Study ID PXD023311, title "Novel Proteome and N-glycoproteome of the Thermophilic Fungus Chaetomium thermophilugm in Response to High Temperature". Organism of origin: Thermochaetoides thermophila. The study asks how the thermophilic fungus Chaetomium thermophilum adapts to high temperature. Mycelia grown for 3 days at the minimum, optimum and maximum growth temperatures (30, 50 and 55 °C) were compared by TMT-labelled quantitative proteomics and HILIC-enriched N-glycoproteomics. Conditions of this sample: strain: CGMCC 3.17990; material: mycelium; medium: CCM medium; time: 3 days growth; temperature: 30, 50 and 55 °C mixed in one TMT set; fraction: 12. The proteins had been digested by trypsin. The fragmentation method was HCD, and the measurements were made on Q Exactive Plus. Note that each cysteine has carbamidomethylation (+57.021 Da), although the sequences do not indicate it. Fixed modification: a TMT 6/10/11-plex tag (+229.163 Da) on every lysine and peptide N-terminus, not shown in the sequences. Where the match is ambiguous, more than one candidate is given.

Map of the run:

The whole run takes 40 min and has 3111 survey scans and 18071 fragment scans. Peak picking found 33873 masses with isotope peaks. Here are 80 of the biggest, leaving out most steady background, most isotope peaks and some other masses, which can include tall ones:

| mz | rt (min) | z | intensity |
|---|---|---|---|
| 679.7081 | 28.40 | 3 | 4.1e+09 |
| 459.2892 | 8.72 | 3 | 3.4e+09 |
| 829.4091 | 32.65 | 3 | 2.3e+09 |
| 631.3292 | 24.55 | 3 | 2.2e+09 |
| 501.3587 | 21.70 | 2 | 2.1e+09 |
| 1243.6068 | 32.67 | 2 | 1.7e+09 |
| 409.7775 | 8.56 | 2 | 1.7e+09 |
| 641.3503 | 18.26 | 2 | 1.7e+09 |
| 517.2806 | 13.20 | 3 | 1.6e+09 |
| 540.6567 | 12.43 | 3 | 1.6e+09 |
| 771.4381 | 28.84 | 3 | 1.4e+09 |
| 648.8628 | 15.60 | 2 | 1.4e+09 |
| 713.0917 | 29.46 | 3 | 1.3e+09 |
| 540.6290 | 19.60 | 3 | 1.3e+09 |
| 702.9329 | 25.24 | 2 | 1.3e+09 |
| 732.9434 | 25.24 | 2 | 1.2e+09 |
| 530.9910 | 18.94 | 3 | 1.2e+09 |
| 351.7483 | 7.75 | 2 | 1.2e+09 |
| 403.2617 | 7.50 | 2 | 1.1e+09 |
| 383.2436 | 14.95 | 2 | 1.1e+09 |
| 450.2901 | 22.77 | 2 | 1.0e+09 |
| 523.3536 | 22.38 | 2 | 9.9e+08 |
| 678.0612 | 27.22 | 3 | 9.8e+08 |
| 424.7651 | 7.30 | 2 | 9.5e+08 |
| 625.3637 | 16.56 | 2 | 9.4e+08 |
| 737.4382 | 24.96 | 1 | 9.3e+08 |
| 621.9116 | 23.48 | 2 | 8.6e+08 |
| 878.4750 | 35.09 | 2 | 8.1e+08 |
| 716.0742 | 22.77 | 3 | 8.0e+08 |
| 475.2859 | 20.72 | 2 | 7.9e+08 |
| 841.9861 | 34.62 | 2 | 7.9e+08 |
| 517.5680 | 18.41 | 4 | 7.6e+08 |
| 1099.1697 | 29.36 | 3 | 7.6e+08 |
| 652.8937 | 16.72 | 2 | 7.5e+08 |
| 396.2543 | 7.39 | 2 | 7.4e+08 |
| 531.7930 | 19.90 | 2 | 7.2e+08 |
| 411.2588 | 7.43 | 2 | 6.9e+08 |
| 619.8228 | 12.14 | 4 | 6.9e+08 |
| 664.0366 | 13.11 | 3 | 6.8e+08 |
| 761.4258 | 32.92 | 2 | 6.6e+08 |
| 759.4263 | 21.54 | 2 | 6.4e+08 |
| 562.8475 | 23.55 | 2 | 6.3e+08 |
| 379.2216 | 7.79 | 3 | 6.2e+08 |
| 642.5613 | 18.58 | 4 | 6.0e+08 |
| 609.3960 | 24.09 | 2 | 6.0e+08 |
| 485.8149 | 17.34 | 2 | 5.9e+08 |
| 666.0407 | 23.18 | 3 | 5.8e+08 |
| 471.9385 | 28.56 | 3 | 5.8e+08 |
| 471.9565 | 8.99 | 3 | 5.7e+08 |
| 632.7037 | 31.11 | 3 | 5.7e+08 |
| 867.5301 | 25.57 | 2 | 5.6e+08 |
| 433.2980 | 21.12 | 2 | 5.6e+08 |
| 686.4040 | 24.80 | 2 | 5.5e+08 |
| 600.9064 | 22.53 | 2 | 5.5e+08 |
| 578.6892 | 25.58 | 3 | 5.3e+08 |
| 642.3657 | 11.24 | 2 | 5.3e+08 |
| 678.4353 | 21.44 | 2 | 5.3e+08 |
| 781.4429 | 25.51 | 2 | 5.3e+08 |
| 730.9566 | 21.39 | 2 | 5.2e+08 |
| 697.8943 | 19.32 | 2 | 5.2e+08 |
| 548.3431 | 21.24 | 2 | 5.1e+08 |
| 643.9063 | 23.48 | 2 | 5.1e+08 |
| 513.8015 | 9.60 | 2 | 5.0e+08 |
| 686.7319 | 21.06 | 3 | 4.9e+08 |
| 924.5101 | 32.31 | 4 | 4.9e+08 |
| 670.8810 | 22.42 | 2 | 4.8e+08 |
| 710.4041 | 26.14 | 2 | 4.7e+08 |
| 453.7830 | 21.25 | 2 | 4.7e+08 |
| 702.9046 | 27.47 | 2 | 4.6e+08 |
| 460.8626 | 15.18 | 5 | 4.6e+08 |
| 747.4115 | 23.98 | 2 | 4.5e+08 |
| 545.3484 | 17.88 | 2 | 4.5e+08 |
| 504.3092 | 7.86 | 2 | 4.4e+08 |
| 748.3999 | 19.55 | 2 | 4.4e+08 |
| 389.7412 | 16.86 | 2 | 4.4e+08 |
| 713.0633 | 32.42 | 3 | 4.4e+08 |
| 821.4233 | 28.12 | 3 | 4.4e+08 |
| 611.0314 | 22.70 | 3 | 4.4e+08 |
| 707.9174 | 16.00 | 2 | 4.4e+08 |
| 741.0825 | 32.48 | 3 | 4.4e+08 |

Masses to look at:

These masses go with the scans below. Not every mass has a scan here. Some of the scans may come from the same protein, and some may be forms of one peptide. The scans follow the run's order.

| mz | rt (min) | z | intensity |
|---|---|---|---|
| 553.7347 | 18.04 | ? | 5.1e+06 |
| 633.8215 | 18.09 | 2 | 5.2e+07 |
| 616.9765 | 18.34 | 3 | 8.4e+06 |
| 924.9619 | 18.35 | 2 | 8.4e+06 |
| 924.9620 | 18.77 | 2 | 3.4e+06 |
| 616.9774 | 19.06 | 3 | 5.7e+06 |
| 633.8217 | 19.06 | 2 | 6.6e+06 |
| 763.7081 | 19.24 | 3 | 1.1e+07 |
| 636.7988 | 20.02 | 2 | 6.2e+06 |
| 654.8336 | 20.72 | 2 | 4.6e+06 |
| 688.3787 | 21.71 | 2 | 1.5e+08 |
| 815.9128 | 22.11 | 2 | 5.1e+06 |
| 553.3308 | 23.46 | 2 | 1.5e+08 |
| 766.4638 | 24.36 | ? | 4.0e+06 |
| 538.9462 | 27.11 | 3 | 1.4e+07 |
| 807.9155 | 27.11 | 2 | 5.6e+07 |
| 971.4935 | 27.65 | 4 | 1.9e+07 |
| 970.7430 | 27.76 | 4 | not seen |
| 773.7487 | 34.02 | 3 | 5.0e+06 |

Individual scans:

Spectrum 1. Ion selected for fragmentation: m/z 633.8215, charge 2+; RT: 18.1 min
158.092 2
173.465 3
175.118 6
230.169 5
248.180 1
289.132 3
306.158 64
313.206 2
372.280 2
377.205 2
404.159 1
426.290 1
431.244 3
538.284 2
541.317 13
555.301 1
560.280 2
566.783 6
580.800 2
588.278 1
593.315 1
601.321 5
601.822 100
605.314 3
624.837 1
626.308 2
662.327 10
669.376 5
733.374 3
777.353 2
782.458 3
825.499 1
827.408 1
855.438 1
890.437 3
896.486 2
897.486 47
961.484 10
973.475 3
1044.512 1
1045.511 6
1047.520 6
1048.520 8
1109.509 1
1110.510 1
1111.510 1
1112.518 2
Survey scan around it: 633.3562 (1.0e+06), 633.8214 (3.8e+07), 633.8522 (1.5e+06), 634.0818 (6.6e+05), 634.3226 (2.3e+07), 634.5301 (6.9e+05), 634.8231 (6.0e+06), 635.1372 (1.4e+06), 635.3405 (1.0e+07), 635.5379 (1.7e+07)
Fragment annotation:
- 175.118: y1 +R
- 306.158: y2 +M
- 662.327: y5 +QID
- 777.353: y6 +D
- 890.437: y7 +L
- 377.205: b1 +M(ox)
- 605.314: b3 +LD
- 733.374: b4 +Q
- 961.484: b6 +ID
- 158.092: y1-NH3
- 289.132: y2-NH3
- 404.159: y3-NH3
- 426.290: b2-CH4SO
- 541.317: b3-CH4SO
- 669.376: b4-CH4SO
- 782.458: b5-CH4SO
- 897.486: b6-CH4SO
- 601.822: prec-CH4SO 2+
- 230.169: cleaved tag
Possible identities: {"M(ox)LDQIDMR": "99%"}

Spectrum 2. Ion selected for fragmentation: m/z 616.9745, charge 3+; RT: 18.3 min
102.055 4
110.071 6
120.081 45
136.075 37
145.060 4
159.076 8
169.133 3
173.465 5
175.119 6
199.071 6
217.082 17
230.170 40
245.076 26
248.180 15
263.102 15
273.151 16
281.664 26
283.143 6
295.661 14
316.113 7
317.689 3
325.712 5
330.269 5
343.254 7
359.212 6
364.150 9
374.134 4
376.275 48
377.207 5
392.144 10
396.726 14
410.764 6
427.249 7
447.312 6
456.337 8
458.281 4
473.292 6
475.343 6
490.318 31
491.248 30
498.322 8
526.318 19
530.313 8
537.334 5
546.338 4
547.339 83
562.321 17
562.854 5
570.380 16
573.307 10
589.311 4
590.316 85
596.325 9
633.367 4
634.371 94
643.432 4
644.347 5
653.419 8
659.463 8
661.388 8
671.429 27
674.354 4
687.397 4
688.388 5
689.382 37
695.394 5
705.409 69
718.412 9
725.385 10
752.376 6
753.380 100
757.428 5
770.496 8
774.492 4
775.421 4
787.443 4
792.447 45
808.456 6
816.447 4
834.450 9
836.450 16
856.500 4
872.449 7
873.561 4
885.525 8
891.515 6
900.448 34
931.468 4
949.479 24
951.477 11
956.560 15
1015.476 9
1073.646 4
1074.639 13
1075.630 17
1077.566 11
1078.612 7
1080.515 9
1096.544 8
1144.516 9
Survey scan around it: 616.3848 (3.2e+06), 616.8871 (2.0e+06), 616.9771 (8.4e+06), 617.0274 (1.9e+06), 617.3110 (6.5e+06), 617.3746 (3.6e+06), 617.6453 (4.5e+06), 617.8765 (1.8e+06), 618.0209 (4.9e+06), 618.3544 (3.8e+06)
Fragment annotation:
- 376.275: y1 +K
- 490.318: y2 +N
- 547.339: y3 +G
- 634.371: y4 +S
- 317.689: y4 2+
- 705.409: y5 +A
- 834.450: y6 +E
- 949.479: y7 +N(deam)
- 1096.544: y8 +F
- 377.207: b1 +M(ox)
- 491.248: b2 +N
- 590.316: b3 +V
- 753.380: b4 +Y
- 900.448: b5 +F
- 1015.476: b6 +N(deam)
- 1144.516: b7 +E
- 473.292: y2-NH3
- 530.313: y3-NH3
- 687.397: y5-H2O
- 688.388: y5-NH3
- 816.447: y6-H2O
- 931.468: y7-H2O
- 427.249: b2-CH4SO
- 526.318: b3-CH4SO
- 689.382: b4-CH4SO
- 836.450: b5-CH4SO
- 951.477: b6-CH4SO
- 1080.515: b7-CH4SO
- 562.321: a3
- 725.385: a4
- 872.449: a5
- 145.060: SG internal
- 159.076: AS internal
- 217.082: N(deam)E-CO internal
- 245.076: N(deam)E internal
- 263.102: FN(deam) internal
- 316.113: N(deam)EA internal
- 374.134: FN(deam)E-H2O internal
- 392.144: FN(deam)E internal
- 102.055: imm. E
- 120.081: imm. F
- 136.075: imm. Y
- 230.170: cleaved tag
Possible identities: {"M(ox)NVYFN(deam)EASGNK": "99%"}

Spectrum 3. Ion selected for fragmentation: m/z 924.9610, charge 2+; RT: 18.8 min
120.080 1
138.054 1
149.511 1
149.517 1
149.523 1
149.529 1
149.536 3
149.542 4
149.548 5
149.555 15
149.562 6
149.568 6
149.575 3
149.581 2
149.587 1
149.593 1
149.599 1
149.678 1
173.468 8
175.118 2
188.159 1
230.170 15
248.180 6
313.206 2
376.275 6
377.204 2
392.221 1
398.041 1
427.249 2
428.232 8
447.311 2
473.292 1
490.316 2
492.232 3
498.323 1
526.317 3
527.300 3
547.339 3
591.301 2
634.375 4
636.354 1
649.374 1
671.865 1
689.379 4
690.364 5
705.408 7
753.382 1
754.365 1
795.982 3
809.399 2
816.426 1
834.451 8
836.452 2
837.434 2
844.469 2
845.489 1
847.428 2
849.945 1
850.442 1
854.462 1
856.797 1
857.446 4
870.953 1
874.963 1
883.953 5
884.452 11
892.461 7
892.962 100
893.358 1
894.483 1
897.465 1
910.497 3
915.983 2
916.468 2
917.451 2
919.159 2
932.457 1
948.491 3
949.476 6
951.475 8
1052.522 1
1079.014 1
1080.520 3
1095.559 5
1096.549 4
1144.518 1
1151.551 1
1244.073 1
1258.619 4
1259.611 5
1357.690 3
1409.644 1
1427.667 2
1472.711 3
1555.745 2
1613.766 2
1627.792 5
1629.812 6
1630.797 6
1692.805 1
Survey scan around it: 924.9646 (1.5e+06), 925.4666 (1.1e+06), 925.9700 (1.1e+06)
Same neutral mass as scan 2, at another charge and at about the same time. A modification may sit on another residue here, which would move the fragments between the two sites. Shared peaks include that scan's b1, b7, y1, y2, y3, y4, y5 and y6.
Fragment annotation:
- 376.275: y1 +K
- 490.316: y2 +N
- 547.339: y3 +G
- 634.375: y4 +S
- 705.408: y5 +A
- 834.451: y6 +E
- 948.491: y7 +N
- 1095.559: y8 +F
- 1258.619: y9 +Y
- 1357.690: y10 +V
- 1472.711: y11 +N(deam)
- 377.204: b1 +M(ox)
- 492.232: b2 +N(deam)
- 591.301: b3 +V
- 754.365: b4 +Y
- 1144.518: b7 +FNE
- 473.292: y2-NH3
- 428.232: b2-CH4SO
- 527.300: b3-CH4SO
- 690.364: b4-CH4SO
- 837.434: b5-CH4SO
- 951.475: b6-CH4SO
- 1080.520: b7-CH4SO
- 1151.551: b8-CH4SO
- 1409.644: b11-CH4SO
- 892.962: prec-CH4SO 2+
- 120.080: imm. F
- 230.170: cleaved tag
- 1259.611: y9 M+1
Possible identities: {"M(ox)N(deam)VYFNEASGNK": "99%"}

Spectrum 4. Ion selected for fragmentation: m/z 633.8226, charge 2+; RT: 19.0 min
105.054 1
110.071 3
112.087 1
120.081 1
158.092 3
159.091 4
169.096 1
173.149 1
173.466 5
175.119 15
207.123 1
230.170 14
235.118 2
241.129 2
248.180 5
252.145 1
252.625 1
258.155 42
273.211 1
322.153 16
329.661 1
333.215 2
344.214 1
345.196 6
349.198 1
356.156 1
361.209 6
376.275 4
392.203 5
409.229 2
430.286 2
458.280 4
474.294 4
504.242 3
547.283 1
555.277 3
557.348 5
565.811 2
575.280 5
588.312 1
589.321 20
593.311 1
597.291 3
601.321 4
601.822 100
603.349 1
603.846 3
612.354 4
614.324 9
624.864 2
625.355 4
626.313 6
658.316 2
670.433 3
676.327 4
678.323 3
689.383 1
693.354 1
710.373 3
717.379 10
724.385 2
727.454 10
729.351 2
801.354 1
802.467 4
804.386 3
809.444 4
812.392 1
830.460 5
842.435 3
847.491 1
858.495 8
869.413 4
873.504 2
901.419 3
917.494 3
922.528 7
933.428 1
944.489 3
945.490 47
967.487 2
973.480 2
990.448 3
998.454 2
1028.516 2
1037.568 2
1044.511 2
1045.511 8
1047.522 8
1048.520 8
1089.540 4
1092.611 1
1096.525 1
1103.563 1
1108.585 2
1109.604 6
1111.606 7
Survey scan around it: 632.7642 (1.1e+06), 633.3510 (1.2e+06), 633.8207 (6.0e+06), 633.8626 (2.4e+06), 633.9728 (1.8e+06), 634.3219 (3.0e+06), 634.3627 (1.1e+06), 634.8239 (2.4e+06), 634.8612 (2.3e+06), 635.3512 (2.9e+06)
Fragment annotation:
- 175.119: y1 +R
- 322.153: y2 +M(ox)
- 678.323: y5 +QID
- 361.209: b1 +M
- 474.294: b2 +L
- 589.321: b3 +D
- 717.379: b4 +Q
- 830.460: b5 +I
- 945.490: b6 +D
- 158.092: y1-NH3
- 258.155: y2-CH4SO
- 614.324: y5-CH4SO
- 729.351: y6-CH4SO
- 842.435: y7-CH4SO
- 333.215: a1
- 689.383: a4
- 802.467: a5
- 917.494: a6
- 601.822: prec-CH4SO 2+
- 112.087: imm. R-NH3
- 230.170: cleaved tag
Possible identities: {"MLDQIDM(ox)R": "99%"}

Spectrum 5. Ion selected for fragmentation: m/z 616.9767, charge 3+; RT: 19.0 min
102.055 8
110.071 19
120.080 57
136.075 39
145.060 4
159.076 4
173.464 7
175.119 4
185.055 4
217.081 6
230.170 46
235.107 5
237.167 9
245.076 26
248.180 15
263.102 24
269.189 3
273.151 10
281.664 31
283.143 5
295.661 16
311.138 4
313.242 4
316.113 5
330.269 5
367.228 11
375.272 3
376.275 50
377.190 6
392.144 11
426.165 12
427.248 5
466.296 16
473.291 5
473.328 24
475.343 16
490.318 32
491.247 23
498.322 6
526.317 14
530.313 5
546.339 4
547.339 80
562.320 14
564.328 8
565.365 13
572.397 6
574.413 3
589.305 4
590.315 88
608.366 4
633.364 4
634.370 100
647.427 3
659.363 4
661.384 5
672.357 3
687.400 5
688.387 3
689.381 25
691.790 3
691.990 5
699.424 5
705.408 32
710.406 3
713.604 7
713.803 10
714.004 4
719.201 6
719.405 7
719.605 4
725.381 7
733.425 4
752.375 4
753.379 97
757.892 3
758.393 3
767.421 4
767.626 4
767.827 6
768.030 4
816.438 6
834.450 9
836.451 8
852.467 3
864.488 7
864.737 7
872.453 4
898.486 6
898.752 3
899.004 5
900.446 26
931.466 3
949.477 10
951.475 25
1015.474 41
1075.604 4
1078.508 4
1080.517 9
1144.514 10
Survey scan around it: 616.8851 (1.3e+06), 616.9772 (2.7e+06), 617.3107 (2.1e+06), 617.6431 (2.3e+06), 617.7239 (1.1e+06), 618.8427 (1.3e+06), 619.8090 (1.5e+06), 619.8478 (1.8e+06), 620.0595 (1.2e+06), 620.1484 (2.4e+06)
Same neutral mass as scan 3, at another charge and at about the same time. A modification may sit on another residue here, which would move the fragments between the two sites. Shared peaks include scan 3's b7, y1, y2, y3, y4, y5 and y6.
Fragment annotation:
- 376.275: y1 +K
- 490.318: y2 +N
- 547.339: y3 +G
- 634.370: y4 +S
- 705.408: y5 +A
- 834.450: y6 +E
- 949.477: y7 +N(deam)
- 491.247: b2 +M(ox)N
- 590.315: b3 +V
- 753.379: b4 +Y
- 900.446: b5 +F
- 1015.474: b6 +N(deam)
- 1144.514: b7 +E
- 473.291: y2-NH3
- 530.313: y3-NH3
- 687.400: y5-H2O
- 688.387: y5-NH3
- 816.438: y6-H2O
- 931.466: y7-H2O
- 427.248: b2-CH4SO
- 526.317: b3-CH4SO
- 689.381: b4-CH4SO
- 836.451: b5-CH4SO
- 951.475: b6-CH4SO
- 1080.517: b7-CH4SO
- 562.320: a3
- 725.381: a4
- 872.453: a5
- 145.060: SG internal
- 159.076: AS internal
- 217.081: N(deam)E-CO internal
- 235.107: FN(deam)-CO internal
- 245.076: N(deam)E internal
- 263.102: FN(deam) internal
- 283.143: YF-CO internal
- 311.138: YF internal
- 316.113: N(deam)EA internal
- 392.144: FN(deam)E internal
- 426.165: YFN(deam) internal
- 102.055: imm. E
- 120.080: imm. F
- 136.075: imm. Y
- 230.170: cleaved tag
Possible identities: {"M(ox)NVYFN(deam)EASGNK": "99%"}

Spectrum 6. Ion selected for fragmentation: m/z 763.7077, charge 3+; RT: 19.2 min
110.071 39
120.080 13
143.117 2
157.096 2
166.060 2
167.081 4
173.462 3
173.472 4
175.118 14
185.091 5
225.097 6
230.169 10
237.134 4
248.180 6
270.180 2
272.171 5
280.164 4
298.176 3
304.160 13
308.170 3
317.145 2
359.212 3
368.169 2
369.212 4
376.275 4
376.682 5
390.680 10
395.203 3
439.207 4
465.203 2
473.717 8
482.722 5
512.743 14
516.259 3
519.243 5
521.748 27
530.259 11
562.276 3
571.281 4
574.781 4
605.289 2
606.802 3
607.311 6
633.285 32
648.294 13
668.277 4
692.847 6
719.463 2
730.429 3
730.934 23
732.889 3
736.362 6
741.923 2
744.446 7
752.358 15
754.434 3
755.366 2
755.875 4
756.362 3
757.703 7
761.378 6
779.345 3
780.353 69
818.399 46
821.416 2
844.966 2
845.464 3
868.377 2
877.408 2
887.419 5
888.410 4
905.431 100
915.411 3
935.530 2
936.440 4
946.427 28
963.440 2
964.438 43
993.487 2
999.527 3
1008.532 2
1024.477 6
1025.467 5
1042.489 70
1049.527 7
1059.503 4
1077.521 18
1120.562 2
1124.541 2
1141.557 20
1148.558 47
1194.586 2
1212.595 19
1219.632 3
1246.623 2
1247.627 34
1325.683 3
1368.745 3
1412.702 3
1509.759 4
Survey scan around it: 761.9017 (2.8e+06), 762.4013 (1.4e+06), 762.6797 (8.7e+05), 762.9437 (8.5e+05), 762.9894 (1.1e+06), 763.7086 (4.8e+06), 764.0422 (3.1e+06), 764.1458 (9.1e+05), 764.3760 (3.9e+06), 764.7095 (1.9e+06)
Fragment annotation:
- 175.118: y1 +R
- 304.160: y2 +E
- 648.294: y5 +SQE
- 761.378: y6 +I
- 818.399: y7 +G
- 905.431: y8 +S
- 1042.489: y9 +H
- 521.748: y9 2+
- 1141.557: y10 +V
- 571.281: y10 2+
- 1212.595: y11 +A
- 606.802: y11 2+
- 1325.683: y12 +I
- 1412.702: y13 +S
- 1509.759: y14 +P
- 359.212: b1 +E
- 519.243: b2 +C
- 633.285: b3 +N
- 780.353: b4 +F
- 877.408: b5 +P
- 964.438: b6 +S
- 1077.521: b7 +I
- 1148.558: b8 +A
- 1247.627: b9 +V
- 692.847: b10 2+ +H
- 736.362: b11 2+ +S
- 821.416: b13 2+ +GI
- 993.487: b16 2+ +SQE
- 887.419: y8-H2O
- 888.410: y8-NH3
- 1024.477: y9-H2O
- 1025.467: y9-NH3
- 512.743: y9-H2O 2+
- 1124.541: y10-NH3
- 562.276: y10-H2O 2+
- 1194.586: y11-H2O
- 946.427: b6-H2O
- 1059.503: b7-H2O
- 755.875: b12-H2O 2+
- 756.362: b12-NH3 2+
- 605.289: a3
- 752.358: a4
- 936.440: a6
- 1049.527: a7
- 1120.562: a8
- 1219.632: a9
- 757.703: prec-H2O 3+
- 157.096: PS-CO internal
- 167.081: PS-H2O internal
- 185.091: PS internal
- 225.097: HS internal
- 237.134: VH internal
- 280.164: PSI-H2O internal
- 298.176: PSI internal
- 308.170: AVH internal
- 369.212: PSIA internal
- 395.203: AVHS internal
- 110.071: imm. H
- 120.080: imm. F
- 230.169: cleaved tag
Possible identities: {"ECNFPSIAVHSGISQEER": "99%"}

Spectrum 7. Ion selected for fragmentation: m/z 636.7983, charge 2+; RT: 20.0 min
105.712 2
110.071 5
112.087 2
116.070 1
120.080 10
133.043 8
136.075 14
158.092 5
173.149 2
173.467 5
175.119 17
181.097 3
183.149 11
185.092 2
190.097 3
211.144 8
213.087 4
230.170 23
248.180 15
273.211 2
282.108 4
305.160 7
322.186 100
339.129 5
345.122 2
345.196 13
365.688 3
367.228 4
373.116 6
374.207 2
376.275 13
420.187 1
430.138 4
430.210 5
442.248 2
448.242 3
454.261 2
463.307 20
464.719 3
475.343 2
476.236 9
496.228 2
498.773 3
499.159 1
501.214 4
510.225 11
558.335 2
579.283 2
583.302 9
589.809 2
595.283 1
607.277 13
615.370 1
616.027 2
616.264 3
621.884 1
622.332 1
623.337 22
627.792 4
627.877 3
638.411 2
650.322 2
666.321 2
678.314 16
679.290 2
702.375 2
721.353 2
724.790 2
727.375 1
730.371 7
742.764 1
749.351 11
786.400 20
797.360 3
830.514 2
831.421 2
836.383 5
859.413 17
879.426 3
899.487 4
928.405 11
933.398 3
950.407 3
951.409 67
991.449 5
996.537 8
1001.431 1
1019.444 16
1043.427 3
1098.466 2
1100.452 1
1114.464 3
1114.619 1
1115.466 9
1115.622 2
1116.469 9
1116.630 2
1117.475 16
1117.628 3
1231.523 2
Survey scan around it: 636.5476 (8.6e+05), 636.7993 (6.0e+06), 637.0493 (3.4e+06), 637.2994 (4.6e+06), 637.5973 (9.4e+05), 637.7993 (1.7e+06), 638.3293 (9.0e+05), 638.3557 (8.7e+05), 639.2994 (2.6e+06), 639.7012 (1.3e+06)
Fragment annotation:
- 175.119: y1 +R
- 322.186: y2 +F
- 595.283: y5 +ASD
- 666.321: y6 +A
- 797.360: y7 +M
- 928.405: y8 +M
- 345.196: b1 +N(deam)
- 476.236: b2 +M
- 607.277: b3 +M
- 678.314: b4 +A
- 749.351: b5 +A
- 836.383: b6 +S
- 951.409: b7 +D
- 158.092: y1-NH3
- 305.160: y2-NH3
- 420.187: y3-NH3
- 933.398: b7-H2O
- 448.242: a2
- 579.283: a3
- 650.322: a4
- 721.353: a5
- 627.792: prec-H2O 2+
- 112.087: imm. R-NH3
- 120.080: imm. F
- 230.170: cleaved tag
Possible identities: {"N(deam)MMAASDFR": "99%"}

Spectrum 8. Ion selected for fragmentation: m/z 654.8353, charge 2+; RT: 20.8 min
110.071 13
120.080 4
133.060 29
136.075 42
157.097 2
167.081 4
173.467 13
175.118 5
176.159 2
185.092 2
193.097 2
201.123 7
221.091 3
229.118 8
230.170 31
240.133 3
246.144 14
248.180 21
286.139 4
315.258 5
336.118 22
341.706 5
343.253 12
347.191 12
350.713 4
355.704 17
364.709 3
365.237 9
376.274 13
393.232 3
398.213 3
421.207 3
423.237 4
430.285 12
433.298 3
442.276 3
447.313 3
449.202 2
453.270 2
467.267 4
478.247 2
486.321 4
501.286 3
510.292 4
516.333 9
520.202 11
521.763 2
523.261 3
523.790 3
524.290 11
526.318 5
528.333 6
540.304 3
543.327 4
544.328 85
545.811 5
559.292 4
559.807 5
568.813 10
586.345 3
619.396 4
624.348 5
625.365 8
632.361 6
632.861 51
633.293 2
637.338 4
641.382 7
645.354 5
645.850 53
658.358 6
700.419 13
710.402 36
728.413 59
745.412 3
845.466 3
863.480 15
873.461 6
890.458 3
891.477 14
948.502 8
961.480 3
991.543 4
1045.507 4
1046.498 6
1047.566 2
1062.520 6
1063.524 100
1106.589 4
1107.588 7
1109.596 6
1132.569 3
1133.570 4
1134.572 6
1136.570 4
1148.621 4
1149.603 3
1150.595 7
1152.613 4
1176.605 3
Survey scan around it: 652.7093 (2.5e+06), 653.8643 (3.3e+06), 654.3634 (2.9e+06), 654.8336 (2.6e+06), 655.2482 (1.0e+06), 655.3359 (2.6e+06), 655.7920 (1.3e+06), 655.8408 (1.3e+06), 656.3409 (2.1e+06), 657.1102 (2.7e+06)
Fragment annotation:
- 133.060: y1 +N
- 246.144: y2 +L
- 343.253: b1 +L
- 430.285: b2 +S
- 544.328: b3 +N
- 641.382: b4 +P
- 728.413: b5 +S
- 891.477: b6 +Y
- 948.502: b7 +G
- 1063.524: b8 +D
- 1176.605: b9 +L
- 229.118: y2-NH3
- 526.318: b3-H2O
- 710.402: b5-H2O
- 873.461: b6-H2O
- 1045.507: b8-H2O
- 1046.498: b8-NH3
- 315.258: a1
- 516.333: a3
- 700.419: a5
- 863.480: a6
- 157.097: PS-CO internal
- 167.081: PS-H2O internal
- 185.092: PS internal
- 193.097: YG-CO internal
- 221.091: YG internal
- 286.139: GDL internal
- 336.118: YGD internal
- 449.202: YGDL internal
- 520.202: PSYGD internal
- 136.075: imm. Y
- 230.170: cleaved tag
Possible identities: {"LSNPSYGDLN": "99%"}

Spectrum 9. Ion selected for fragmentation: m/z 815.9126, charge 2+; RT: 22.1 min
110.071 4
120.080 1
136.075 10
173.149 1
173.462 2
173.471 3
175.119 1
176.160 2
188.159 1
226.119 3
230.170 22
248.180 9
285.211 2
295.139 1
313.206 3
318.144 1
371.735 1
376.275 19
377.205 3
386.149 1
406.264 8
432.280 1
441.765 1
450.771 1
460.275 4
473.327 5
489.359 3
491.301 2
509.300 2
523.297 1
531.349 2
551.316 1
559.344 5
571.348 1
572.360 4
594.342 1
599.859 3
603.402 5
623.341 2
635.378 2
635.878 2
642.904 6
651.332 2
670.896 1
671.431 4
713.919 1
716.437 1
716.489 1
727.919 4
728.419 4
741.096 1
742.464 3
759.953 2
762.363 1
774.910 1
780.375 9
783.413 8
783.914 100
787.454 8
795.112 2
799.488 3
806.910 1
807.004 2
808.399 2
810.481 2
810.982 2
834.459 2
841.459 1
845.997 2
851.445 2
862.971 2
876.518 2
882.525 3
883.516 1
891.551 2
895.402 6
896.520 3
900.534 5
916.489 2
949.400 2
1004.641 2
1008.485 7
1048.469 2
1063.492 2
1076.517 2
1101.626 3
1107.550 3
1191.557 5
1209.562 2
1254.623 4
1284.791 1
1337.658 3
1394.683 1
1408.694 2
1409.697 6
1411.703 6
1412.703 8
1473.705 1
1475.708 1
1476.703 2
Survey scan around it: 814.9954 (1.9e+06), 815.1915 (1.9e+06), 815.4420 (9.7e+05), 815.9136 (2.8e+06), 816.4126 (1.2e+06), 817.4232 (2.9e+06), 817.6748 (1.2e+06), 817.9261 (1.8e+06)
Fragment annotation:
- 376.275: y1 +K
- 491.301: y2 +D
- 651.332: y3 +C
- 780.375: y4 +E
- 895.402: y5 +D
- 1008.485: y6 +L
- 1107.550: y7 +V
- 1254.623: y8 +F
- 377.205: b1 +M(ox)
- 623.341: b3 +FV
- 851.445: b5 +LD
- 762.363: y4-H2O
- 460.275: b2-CH4SO
- 559.344: b3-CH4SO
- 787.454: b5-CH4SO
- 1191.557: b8-CH4SO
- 783.914: prec-CH4SO 2+
- 806.910: prec-H2O 2+
- 120.080: imm. F
- 230.170: cleaved tag
Possible identities: {"M(ox)FVLDECDK": "90%"}

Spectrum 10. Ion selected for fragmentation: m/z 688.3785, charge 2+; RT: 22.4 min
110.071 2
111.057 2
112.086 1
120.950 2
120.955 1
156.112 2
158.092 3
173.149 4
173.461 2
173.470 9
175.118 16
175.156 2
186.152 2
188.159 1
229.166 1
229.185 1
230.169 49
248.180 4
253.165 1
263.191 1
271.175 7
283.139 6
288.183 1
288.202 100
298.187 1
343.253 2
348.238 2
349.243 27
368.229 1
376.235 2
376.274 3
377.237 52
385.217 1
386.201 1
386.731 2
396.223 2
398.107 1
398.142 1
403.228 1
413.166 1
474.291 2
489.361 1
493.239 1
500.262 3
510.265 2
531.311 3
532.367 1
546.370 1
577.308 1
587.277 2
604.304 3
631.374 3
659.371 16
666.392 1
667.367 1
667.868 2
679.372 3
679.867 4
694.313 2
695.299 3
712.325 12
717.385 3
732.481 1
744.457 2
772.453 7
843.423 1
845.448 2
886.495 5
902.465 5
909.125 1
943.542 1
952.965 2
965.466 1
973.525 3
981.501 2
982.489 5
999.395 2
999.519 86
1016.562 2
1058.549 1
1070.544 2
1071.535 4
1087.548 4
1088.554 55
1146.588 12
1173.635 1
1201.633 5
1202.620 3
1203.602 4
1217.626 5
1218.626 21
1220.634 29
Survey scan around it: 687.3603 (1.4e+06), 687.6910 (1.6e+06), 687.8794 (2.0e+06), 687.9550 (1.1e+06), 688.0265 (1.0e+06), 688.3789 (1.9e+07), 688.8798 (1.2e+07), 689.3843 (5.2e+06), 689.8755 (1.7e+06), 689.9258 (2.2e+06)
Fragment annotation:
- 175.118: y1 +R
- 288.202: y2 +L
- 403.228: y3 +D
- 604.304: y5 +NS
- 717.385: y6 +L
- 845.448: y7 +Q
- 902.465: y8 +G
- 999.519: y9 +P
- 500.262: y9 2+
- 377.237: b1 +F
- 474.291: b2 +P
- 531.311: b3 +G
- 659.371: b4 +Q
- 772.453: b5 +L
- 886.495: b6 +N
- 973.525: b7 +S
- 1088.554: b8 +D
- 1201.633: b9 +L
- 158.092: y1-NH3
- 271.175: y2-NH3
- 385.217: y3-H2O
- 386.201: y3-NH3
- 587.277: y5-NH3
- 981.501: y9-H2O
- 982.489: y9-NH3
- 1070.544: b8-H2O
- 1071.535: b8-NH3
- 349.243: a1
- 631.374: a4
- 744.457: a5
- 1173.635: a9
- 679.372: prec-H2O 2+
- 679.867: prec-NH3 2+
- 283.139: PGQ internal
- 396.223: PGQL internal
- 510.265: PGQLN internal
- 112.086: imm. R-NH3
- 230.169: cleaved tag
Possible identities: {"FPGQLNSDLR": "99%"}

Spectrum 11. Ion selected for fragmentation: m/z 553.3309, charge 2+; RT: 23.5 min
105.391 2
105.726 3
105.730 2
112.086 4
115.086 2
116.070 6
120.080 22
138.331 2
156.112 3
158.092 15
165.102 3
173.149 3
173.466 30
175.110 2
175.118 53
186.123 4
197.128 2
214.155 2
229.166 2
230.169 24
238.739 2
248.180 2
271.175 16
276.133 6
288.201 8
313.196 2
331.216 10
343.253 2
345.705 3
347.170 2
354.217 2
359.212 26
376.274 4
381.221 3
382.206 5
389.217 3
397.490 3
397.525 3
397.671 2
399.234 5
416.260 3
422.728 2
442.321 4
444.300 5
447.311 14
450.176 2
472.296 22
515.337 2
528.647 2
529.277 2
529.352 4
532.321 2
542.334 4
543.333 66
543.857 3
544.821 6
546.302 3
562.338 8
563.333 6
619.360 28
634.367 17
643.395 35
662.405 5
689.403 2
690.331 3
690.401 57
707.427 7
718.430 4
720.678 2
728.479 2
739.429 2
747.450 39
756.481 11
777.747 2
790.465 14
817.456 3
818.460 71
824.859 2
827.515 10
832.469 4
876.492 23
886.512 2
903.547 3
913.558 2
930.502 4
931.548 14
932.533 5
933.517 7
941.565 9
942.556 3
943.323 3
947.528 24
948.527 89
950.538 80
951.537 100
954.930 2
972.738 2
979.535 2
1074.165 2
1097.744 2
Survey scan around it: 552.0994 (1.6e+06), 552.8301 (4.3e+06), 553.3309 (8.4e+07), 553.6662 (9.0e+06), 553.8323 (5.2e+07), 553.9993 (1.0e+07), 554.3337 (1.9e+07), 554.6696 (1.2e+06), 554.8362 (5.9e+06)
Fragment annotation:
- 175.118: y1 +R
- 288.201: y2 +I
- 416.260: y3 +Q
- 563.333: y4 +F
- 634.367: y5 +A
- 747.450: y6 +L
- 359.212: b1 +E
- 472.296: b2 +L
- 543.333: b3 +A
- 690.401: b4 +F
- 818.460: b5 +Q
- 931.548: b6 +I
- 158.092: y1-NH3
- 271.175: y2-NH3
- 399.234: y3-NH3
- 546.302: y4-NH3
- 331.216: a1
- 444.300: a2
- 515.337: a3
- 662.405: a4
- 790.465: a5
- 903.547: a6
- 544.821: prec-NH3 2+
- 276.133: FQ internal
- 347.170: AFQ internal
- 389.217: FQI internal
- 112.086: imm. R-NH3
- 120.080: imm. F
- 230.169: cleaved tag
Possible identities: {"ELAFQIR": "99%"}
Looks chimeric with: LVSNLANVGDAK, charge 3, m/z 553.67; its peaks: y1 376.274, b2 442.321, y2 447.311, b3 529.352, y3 562.338, y4 619.360, b4 643.395, y5 718.430, b5 756.481, b6 827.515, y6 832.469, b7 941.565

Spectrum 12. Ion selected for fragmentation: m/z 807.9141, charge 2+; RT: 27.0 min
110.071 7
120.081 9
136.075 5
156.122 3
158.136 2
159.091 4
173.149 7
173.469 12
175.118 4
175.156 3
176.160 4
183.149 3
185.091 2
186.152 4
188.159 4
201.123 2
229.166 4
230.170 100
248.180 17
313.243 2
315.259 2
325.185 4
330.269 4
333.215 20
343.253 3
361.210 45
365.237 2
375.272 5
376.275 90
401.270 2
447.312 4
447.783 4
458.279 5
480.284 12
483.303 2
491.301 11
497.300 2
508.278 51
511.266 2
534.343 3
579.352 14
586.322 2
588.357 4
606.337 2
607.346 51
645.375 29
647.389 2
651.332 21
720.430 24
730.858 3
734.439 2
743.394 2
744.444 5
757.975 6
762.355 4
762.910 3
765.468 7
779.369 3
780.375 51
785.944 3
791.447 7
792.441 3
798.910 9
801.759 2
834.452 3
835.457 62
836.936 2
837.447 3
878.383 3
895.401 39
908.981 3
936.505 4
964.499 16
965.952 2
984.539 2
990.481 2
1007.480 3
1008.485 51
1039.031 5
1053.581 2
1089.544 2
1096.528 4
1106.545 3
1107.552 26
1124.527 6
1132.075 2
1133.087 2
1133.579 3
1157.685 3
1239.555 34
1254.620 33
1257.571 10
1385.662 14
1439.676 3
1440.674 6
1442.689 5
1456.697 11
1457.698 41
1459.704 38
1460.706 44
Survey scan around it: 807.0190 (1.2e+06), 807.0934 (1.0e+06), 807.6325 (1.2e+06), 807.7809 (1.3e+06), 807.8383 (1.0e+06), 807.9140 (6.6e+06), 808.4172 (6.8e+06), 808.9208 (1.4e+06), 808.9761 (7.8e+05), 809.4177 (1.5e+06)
Relative to scan 9, the neutral mass is about 16.00 Da lighter. Recurring here: scan 9's y1, y2, y3, y4, y5, y6, y7 and y8. Moved by the same mass: that scan's b1 to 361.210, b3 to 607.346, b5 to 835.457.
Fragment annotation:
- 376.275: y1 +K
- 491.301: y2 +D
- 651.332: y3 +C
- 780.375: y4 +E
- 895.401: y5 +D
- 1008.485: y6 +L
- 1107.552: y7 +V
- 1254.620: y8 +F
- 361.210: b1 +M
- 508.278: b2 +F
- 607.346: b3 +V
- 720.430: b4 +L
- 835.457: b5 +D
- 964.499: b6 +E
- 1124.527: b7 +C
- 1239.555: b8 +D
- 990.481: y6-H2O
- 1089.544: y7-H2O
- 333.215: a1
- 480.284: a2
- 579.352: a3
- 936.505: a6
- 1096.528: a7
- 798.910: prec-H2O 2+
- 120.081: imm. F
- 230.170: cleaved tag
Possible identities: {"MFVLDECDK": "99%"}

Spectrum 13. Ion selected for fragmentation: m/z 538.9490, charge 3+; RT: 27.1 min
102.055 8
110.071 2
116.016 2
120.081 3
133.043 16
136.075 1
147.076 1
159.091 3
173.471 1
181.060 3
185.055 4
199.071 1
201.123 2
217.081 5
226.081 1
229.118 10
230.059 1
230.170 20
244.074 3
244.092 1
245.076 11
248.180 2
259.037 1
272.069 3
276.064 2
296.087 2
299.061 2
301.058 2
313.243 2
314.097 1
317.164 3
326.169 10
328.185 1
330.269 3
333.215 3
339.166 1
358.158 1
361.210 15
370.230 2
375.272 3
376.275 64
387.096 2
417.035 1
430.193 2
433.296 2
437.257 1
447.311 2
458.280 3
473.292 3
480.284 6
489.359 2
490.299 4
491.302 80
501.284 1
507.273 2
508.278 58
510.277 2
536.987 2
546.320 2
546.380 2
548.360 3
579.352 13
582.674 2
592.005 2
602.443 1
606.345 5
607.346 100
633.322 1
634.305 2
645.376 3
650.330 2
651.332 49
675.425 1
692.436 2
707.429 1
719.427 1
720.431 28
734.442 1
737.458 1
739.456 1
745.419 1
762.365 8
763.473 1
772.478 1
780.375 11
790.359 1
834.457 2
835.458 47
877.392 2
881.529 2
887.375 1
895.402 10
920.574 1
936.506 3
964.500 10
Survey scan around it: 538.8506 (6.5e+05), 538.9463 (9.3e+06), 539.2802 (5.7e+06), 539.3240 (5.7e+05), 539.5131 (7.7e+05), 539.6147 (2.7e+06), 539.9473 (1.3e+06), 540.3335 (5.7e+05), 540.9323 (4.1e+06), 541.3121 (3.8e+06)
Same neutral mass as scan 12, at another charge and at about the same time. The peaks in common include scan 12's b4, b5, b6, y1, y2, y3, y4 and y5.
Fragment annotation:
- 376.275: y1 +K
- 491.302: y2 +D
- 651.332: y3 +C
- 326.169: y3 2+
- 780.375: y4 +E
- 895.402: y5 +D
- 361.210: b1 +M
- 508.278: b2 +F
- 607.346: b3 +V
- 720.431: b4 +L
- 835.458: b5 +D
- 964.500: b6 +E
- 473.292: y2-H2O
- 633.322: y3-H2O
- 634.305: y3-NH3
- 317.164: y3-H2O 2+
- 762.365: y4-H2O
- 877.392: y5-H2O
- 333.215: a1
- 480.284: a2
- 579.352: a3
- 692.436: a4
- 936.506: a6
- 201.123: LD-CO internal
- 217.081: DE-CO internal
- 229.118: LD internal
- 245.076: DE internal
- 276.064: CD internal
- 328.185: VLD internal
- 358.158: LDE internal
- 102.055: imm. E
- 120.081: imm. F
- 133.043: imm. C(cam)
- 230.170: cleaved tag
Possible identities: {"MFVLDECDK": "90%"}

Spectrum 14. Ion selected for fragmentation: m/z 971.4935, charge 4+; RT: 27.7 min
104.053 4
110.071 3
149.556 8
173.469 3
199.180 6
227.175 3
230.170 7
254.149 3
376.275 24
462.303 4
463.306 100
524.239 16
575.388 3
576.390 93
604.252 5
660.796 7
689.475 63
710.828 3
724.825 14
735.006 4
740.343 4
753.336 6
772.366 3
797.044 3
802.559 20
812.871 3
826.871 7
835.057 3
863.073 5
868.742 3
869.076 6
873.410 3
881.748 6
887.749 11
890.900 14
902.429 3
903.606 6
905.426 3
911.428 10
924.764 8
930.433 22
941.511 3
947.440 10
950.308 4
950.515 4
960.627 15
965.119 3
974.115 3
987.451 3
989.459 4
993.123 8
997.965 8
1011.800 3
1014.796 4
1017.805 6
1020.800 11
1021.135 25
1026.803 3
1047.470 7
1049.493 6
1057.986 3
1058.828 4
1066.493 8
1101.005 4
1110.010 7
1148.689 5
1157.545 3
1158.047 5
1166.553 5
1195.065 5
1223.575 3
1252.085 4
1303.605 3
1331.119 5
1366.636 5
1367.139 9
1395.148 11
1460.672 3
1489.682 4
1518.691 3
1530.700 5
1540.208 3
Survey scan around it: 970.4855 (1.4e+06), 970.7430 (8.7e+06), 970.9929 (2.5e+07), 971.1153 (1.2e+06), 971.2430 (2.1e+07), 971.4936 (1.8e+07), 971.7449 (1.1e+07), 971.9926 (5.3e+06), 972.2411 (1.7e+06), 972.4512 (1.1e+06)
Fragment annotation:
- 376.275: y1 +K
- 463.306: y2 +S
- 576.390: y3 +I
- 689.475: y4 +L
- 802.559: y5 +L
- 903.606: y6 +T
- 960.627: y7 +G
- 1148.689: y9 +GM
- 1047.470: b7
- 524.239: b7 2+
- 604.252: b8 2+ +C
- 660.796: b9 2+ +L
- 724.825: b10 2+ +Q
- 753.336: b11 2+ +G
- 826.871: b12 2+ +F
- 890.900: b13 2+ +Q
- 947.440: b14 2+ +I
- 997.965: b15 2+ +T
- 1066.493: b16 2+ +H
- 1110.010: b17 2+ +S
- 740.343: b17 3+
- 1166.553: b18 2+ +L
- 1195.065: b19 2+ +G
- 797.044: b19 3+
- 1223.575: b20 2+ +G
- 1252.085: b21 2+ +G
- 835.057: b21 3+
- 868.742: b22 3+ +T
- 1331.119: b23 2+ +G
- 887.749: b23 3+
- 1366.636: b24 2+ +A
- 911.428: b24 3+
- 1395.148: b25 2+ +G
- 930.433: b25 3+
- 1460.672: b26 2+ +M
- 974.115: b26 3+
- 993.123: b27 3+ +G
- 1026.803: b28 3+ +T
- 989.459: b15-NH3 2+
- 1057.986: b16-NH3 2+
- 1101.005: b17-H2O 2+
- 1157.545: b18-H2O 2+
- 1158.047: b18-NH3 2+
- 1530.700: b28-H2O 2+
- 199.180: LL-CO internal
- 227.175: LL internal
- 104.053: imm. M
- 110.071: imm. H
- 230.170: cleaved tag
- 869.076: b22 3+ M+1
- 1367.139: b24 2+ M+1
Possible identities: {"REAEGCDCLQGFQITHSLGGGTGAGMGTLLISK isolated at M+3": "99%"}

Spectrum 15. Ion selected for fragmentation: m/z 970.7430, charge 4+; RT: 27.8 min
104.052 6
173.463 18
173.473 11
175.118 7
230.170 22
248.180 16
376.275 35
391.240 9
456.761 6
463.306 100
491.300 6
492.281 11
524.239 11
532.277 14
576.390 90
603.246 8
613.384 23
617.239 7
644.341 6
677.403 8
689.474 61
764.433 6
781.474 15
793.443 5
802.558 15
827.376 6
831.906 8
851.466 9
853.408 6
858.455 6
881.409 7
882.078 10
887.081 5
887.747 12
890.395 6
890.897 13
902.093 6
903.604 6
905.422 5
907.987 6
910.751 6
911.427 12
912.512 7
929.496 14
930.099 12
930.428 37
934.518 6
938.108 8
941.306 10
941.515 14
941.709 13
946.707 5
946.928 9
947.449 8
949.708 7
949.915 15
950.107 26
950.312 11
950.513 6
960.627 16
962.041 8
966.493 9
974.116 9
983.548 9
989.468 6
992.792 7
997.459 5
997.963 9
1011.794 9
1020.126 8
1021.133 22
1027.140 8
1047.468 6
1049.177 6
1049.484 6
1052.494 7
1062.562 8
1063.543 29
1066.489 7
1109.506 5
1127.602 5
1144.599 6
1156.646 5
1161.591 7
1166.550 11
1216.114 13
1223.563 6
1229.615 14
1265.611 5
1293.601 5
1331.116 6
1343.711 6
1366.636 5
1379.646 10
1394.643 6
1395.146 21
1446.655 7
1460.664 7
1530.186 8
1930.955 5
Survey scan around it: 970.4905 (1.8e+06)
Fragment annotation:
- 376.275: y1 +K
- 463.306: y2 +S
- 576.390: y3 +I
- 689.474: y4 +L
- 802.558: y5 +L
- 903.604: y6 +T
- 960.627: y7 +G
- 1047.468: b7
- 524.239: b7 2+
- 890.897: b13 2+
- 947.449: b14 2+ +I
- 997.963: b15 2+ +T
- 1066.489: b16 2+ +H
- 1166.550: b18 2+ +SL
- 1223.563: b20 2+ +GG
- 1331.116: b23 2+ +GTG
- 887.747: b23 3+
- 1366.636: b24 2+ +A
- 911.427: b24 3+
- 1395.146: b25 2+ +G
- 930.428: b25 3+
- 1460.664: b26 2+ +M
- 974.116: b26 3+
- 934.518: y18-H2O 2+
- 1293.601: b22-H2O 2+
- 966.493: prec-NH3 4+
- 104.052: imm. M
- 230.170: cleaved tag
Possible identities: {"REAEGCDCLQGFQITHSLGGGTGAGMGTLLISK": "99%"}

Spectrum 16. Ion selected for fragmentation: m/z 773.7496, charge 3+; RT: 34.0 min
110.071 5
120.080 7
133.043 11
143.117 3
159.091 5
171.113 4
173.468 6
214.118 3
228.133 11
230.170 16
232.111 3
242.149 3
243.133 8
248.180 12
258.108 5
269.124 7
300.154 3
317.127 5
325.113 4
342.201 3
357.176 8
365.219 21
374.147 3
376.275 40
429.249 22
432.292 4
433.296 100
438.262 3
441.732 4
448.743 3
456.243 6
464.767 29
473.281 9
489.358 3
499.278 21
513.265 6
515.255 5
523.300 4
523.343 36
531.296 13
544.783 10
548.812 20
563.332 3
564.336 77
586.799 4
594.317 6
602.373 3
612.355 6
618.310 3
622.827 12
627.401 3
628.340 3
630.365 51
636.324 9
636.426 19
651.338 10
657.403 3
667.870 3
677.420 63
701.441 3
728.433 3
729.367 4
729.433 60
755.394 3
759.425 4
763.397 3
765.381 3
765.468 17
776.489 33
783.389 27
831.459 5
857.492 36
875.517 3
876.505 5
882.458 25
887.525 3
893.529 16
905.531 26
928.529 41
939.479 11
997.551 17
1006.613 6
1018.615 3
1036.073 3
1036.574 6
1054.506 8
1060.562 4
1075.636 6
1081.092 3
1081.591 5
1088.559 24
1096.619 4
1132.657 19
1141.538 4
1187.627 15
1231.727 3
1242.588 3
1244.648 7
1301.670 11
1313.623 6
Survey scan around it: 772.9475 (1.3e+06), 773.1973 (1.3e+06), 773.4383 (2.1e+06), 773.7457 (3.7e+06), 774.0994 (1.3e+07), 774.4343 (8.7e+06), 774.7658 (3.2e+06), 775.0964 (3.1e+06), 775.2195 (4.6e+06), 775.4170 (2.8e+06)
Fragment annotation:
- 376.275: y1 +K
- 523.343: y2 +F
- 636.426: y3 +L
- 765.468: y4 +E
- 893.529: y5 +Q
- 1006.613: y6 +I
- 636.324: b4
- 783.389: b5 +F
- 882.458: b6 +V
- 939.479: b7 +G
- 1054.506: b8 +N(deam)
- 1141.538: b9 +S
- 1242.588: b10 +T
- 1313.623: b11 +A
- 875.517: y5-H2O
- 876.505: y5-NH3
- 438.262: y5-H2O 2+
- 618.310: b4-H2O
- 765.381: b5-H2O
- 755.394: a5
- 120.080: imm. F
- 230.170: cleaved tag
Possible identities: {"MSSTFVGN(deam)STAIQELFK": "99%"}

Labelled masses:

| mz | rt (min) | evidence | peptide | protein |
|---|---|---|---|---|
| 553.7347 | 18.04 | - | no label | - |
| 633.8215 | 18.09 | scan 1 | M(ox)LDQIDMR | ATP-dependent RNA helicase SUB2 (G0S189) |
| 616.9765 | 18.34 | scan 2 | M(ox)NVYFN(deam)EASGNK | Tubulin beta chain (G0SA54) |
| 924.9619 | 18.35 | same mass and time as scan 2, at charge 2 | M(ox)NVYFN(deam)EASGNK | Tubulin beta chain (G0SA54) |
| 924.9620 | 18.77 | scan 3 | M(ox)N(deam)VYFNEASGNK | Tubulin beta chain (G0SA54) |
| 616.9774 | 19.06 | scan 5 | M(ox)NVYFN(deam)EASGNK | Tubulin beta chain (G0SA54) |
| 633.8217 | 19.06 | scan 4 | MLDQIDM(ox)R | ATP-dependent RNA helicase SUB2 (G0S189) |
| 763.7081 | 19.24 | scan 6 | ECNFPSIAVHSGISQEER | ATP-dependent RNA helicase SUB2 (G0S189) |
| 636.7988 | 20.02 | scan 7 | N(deam)MMAASDFR | Tubulin beta chain (G0SA54) |
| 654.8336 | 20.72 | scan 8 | LSNPSYGDLN | Tubulin beta chain (G0SA54) |
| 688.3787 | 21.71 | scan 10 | FPGQLNSDLR | Tubulin beta chain (G0SA54) |
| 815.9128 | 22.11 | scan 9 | M(ox)FVLDECDK | ATP-dependent RNA helicase SUB2 (G0S189) |
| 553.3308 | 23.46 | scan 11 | ELAFQIR | ATP-dependent RNA helicase SUB2 (G0S189) |
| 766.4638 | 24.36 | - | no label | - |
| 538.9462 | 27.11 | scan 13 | MFVLDECDK | ATP-dependent RNA helicase SUB2 (G0S189) |
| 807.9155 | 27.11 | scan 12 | MFVLDECDK | ATP-dependent RNA helicase SUB2 (G0S189) |
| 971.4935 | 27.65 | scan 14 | REAEGCDCLQGFQITHSLGGGTGAGMGTLLISK isolated at M+3 | Tubulin beta chain (G0SA54) |
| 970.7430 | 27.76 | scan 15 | REAEGCDCLQGFQITHSLGGGTGAGMGTLLISK | Tubulin beta chain (G0SA54) |
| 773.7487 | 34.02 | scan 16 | MSSTFVGN(deam)STAIQELFK | Tubulin beta chain (G0SA54) |

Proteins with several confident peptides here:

- Scans 1, 4, 6, 9, 11, 12 and 13: 4 peptides of ATP-dependent RNA helicase SUB2 (CTHT_0012740, G0S189, Chaetomium thermophilum). These scans cover residues 129-135, 199-215 and 316-333 of its 434 residues.
- Scans 2, 3, 5, 7, 8, 10, 14, 15 and 16: 6 peptides of Tubulin beta chain (CTHT_0041050, G0SA54, Chaetomium thermophilum). These scans cover residues 47-58, 122-154, 217-226, 242-251, 298-306 and 363-379 of its 447 residues.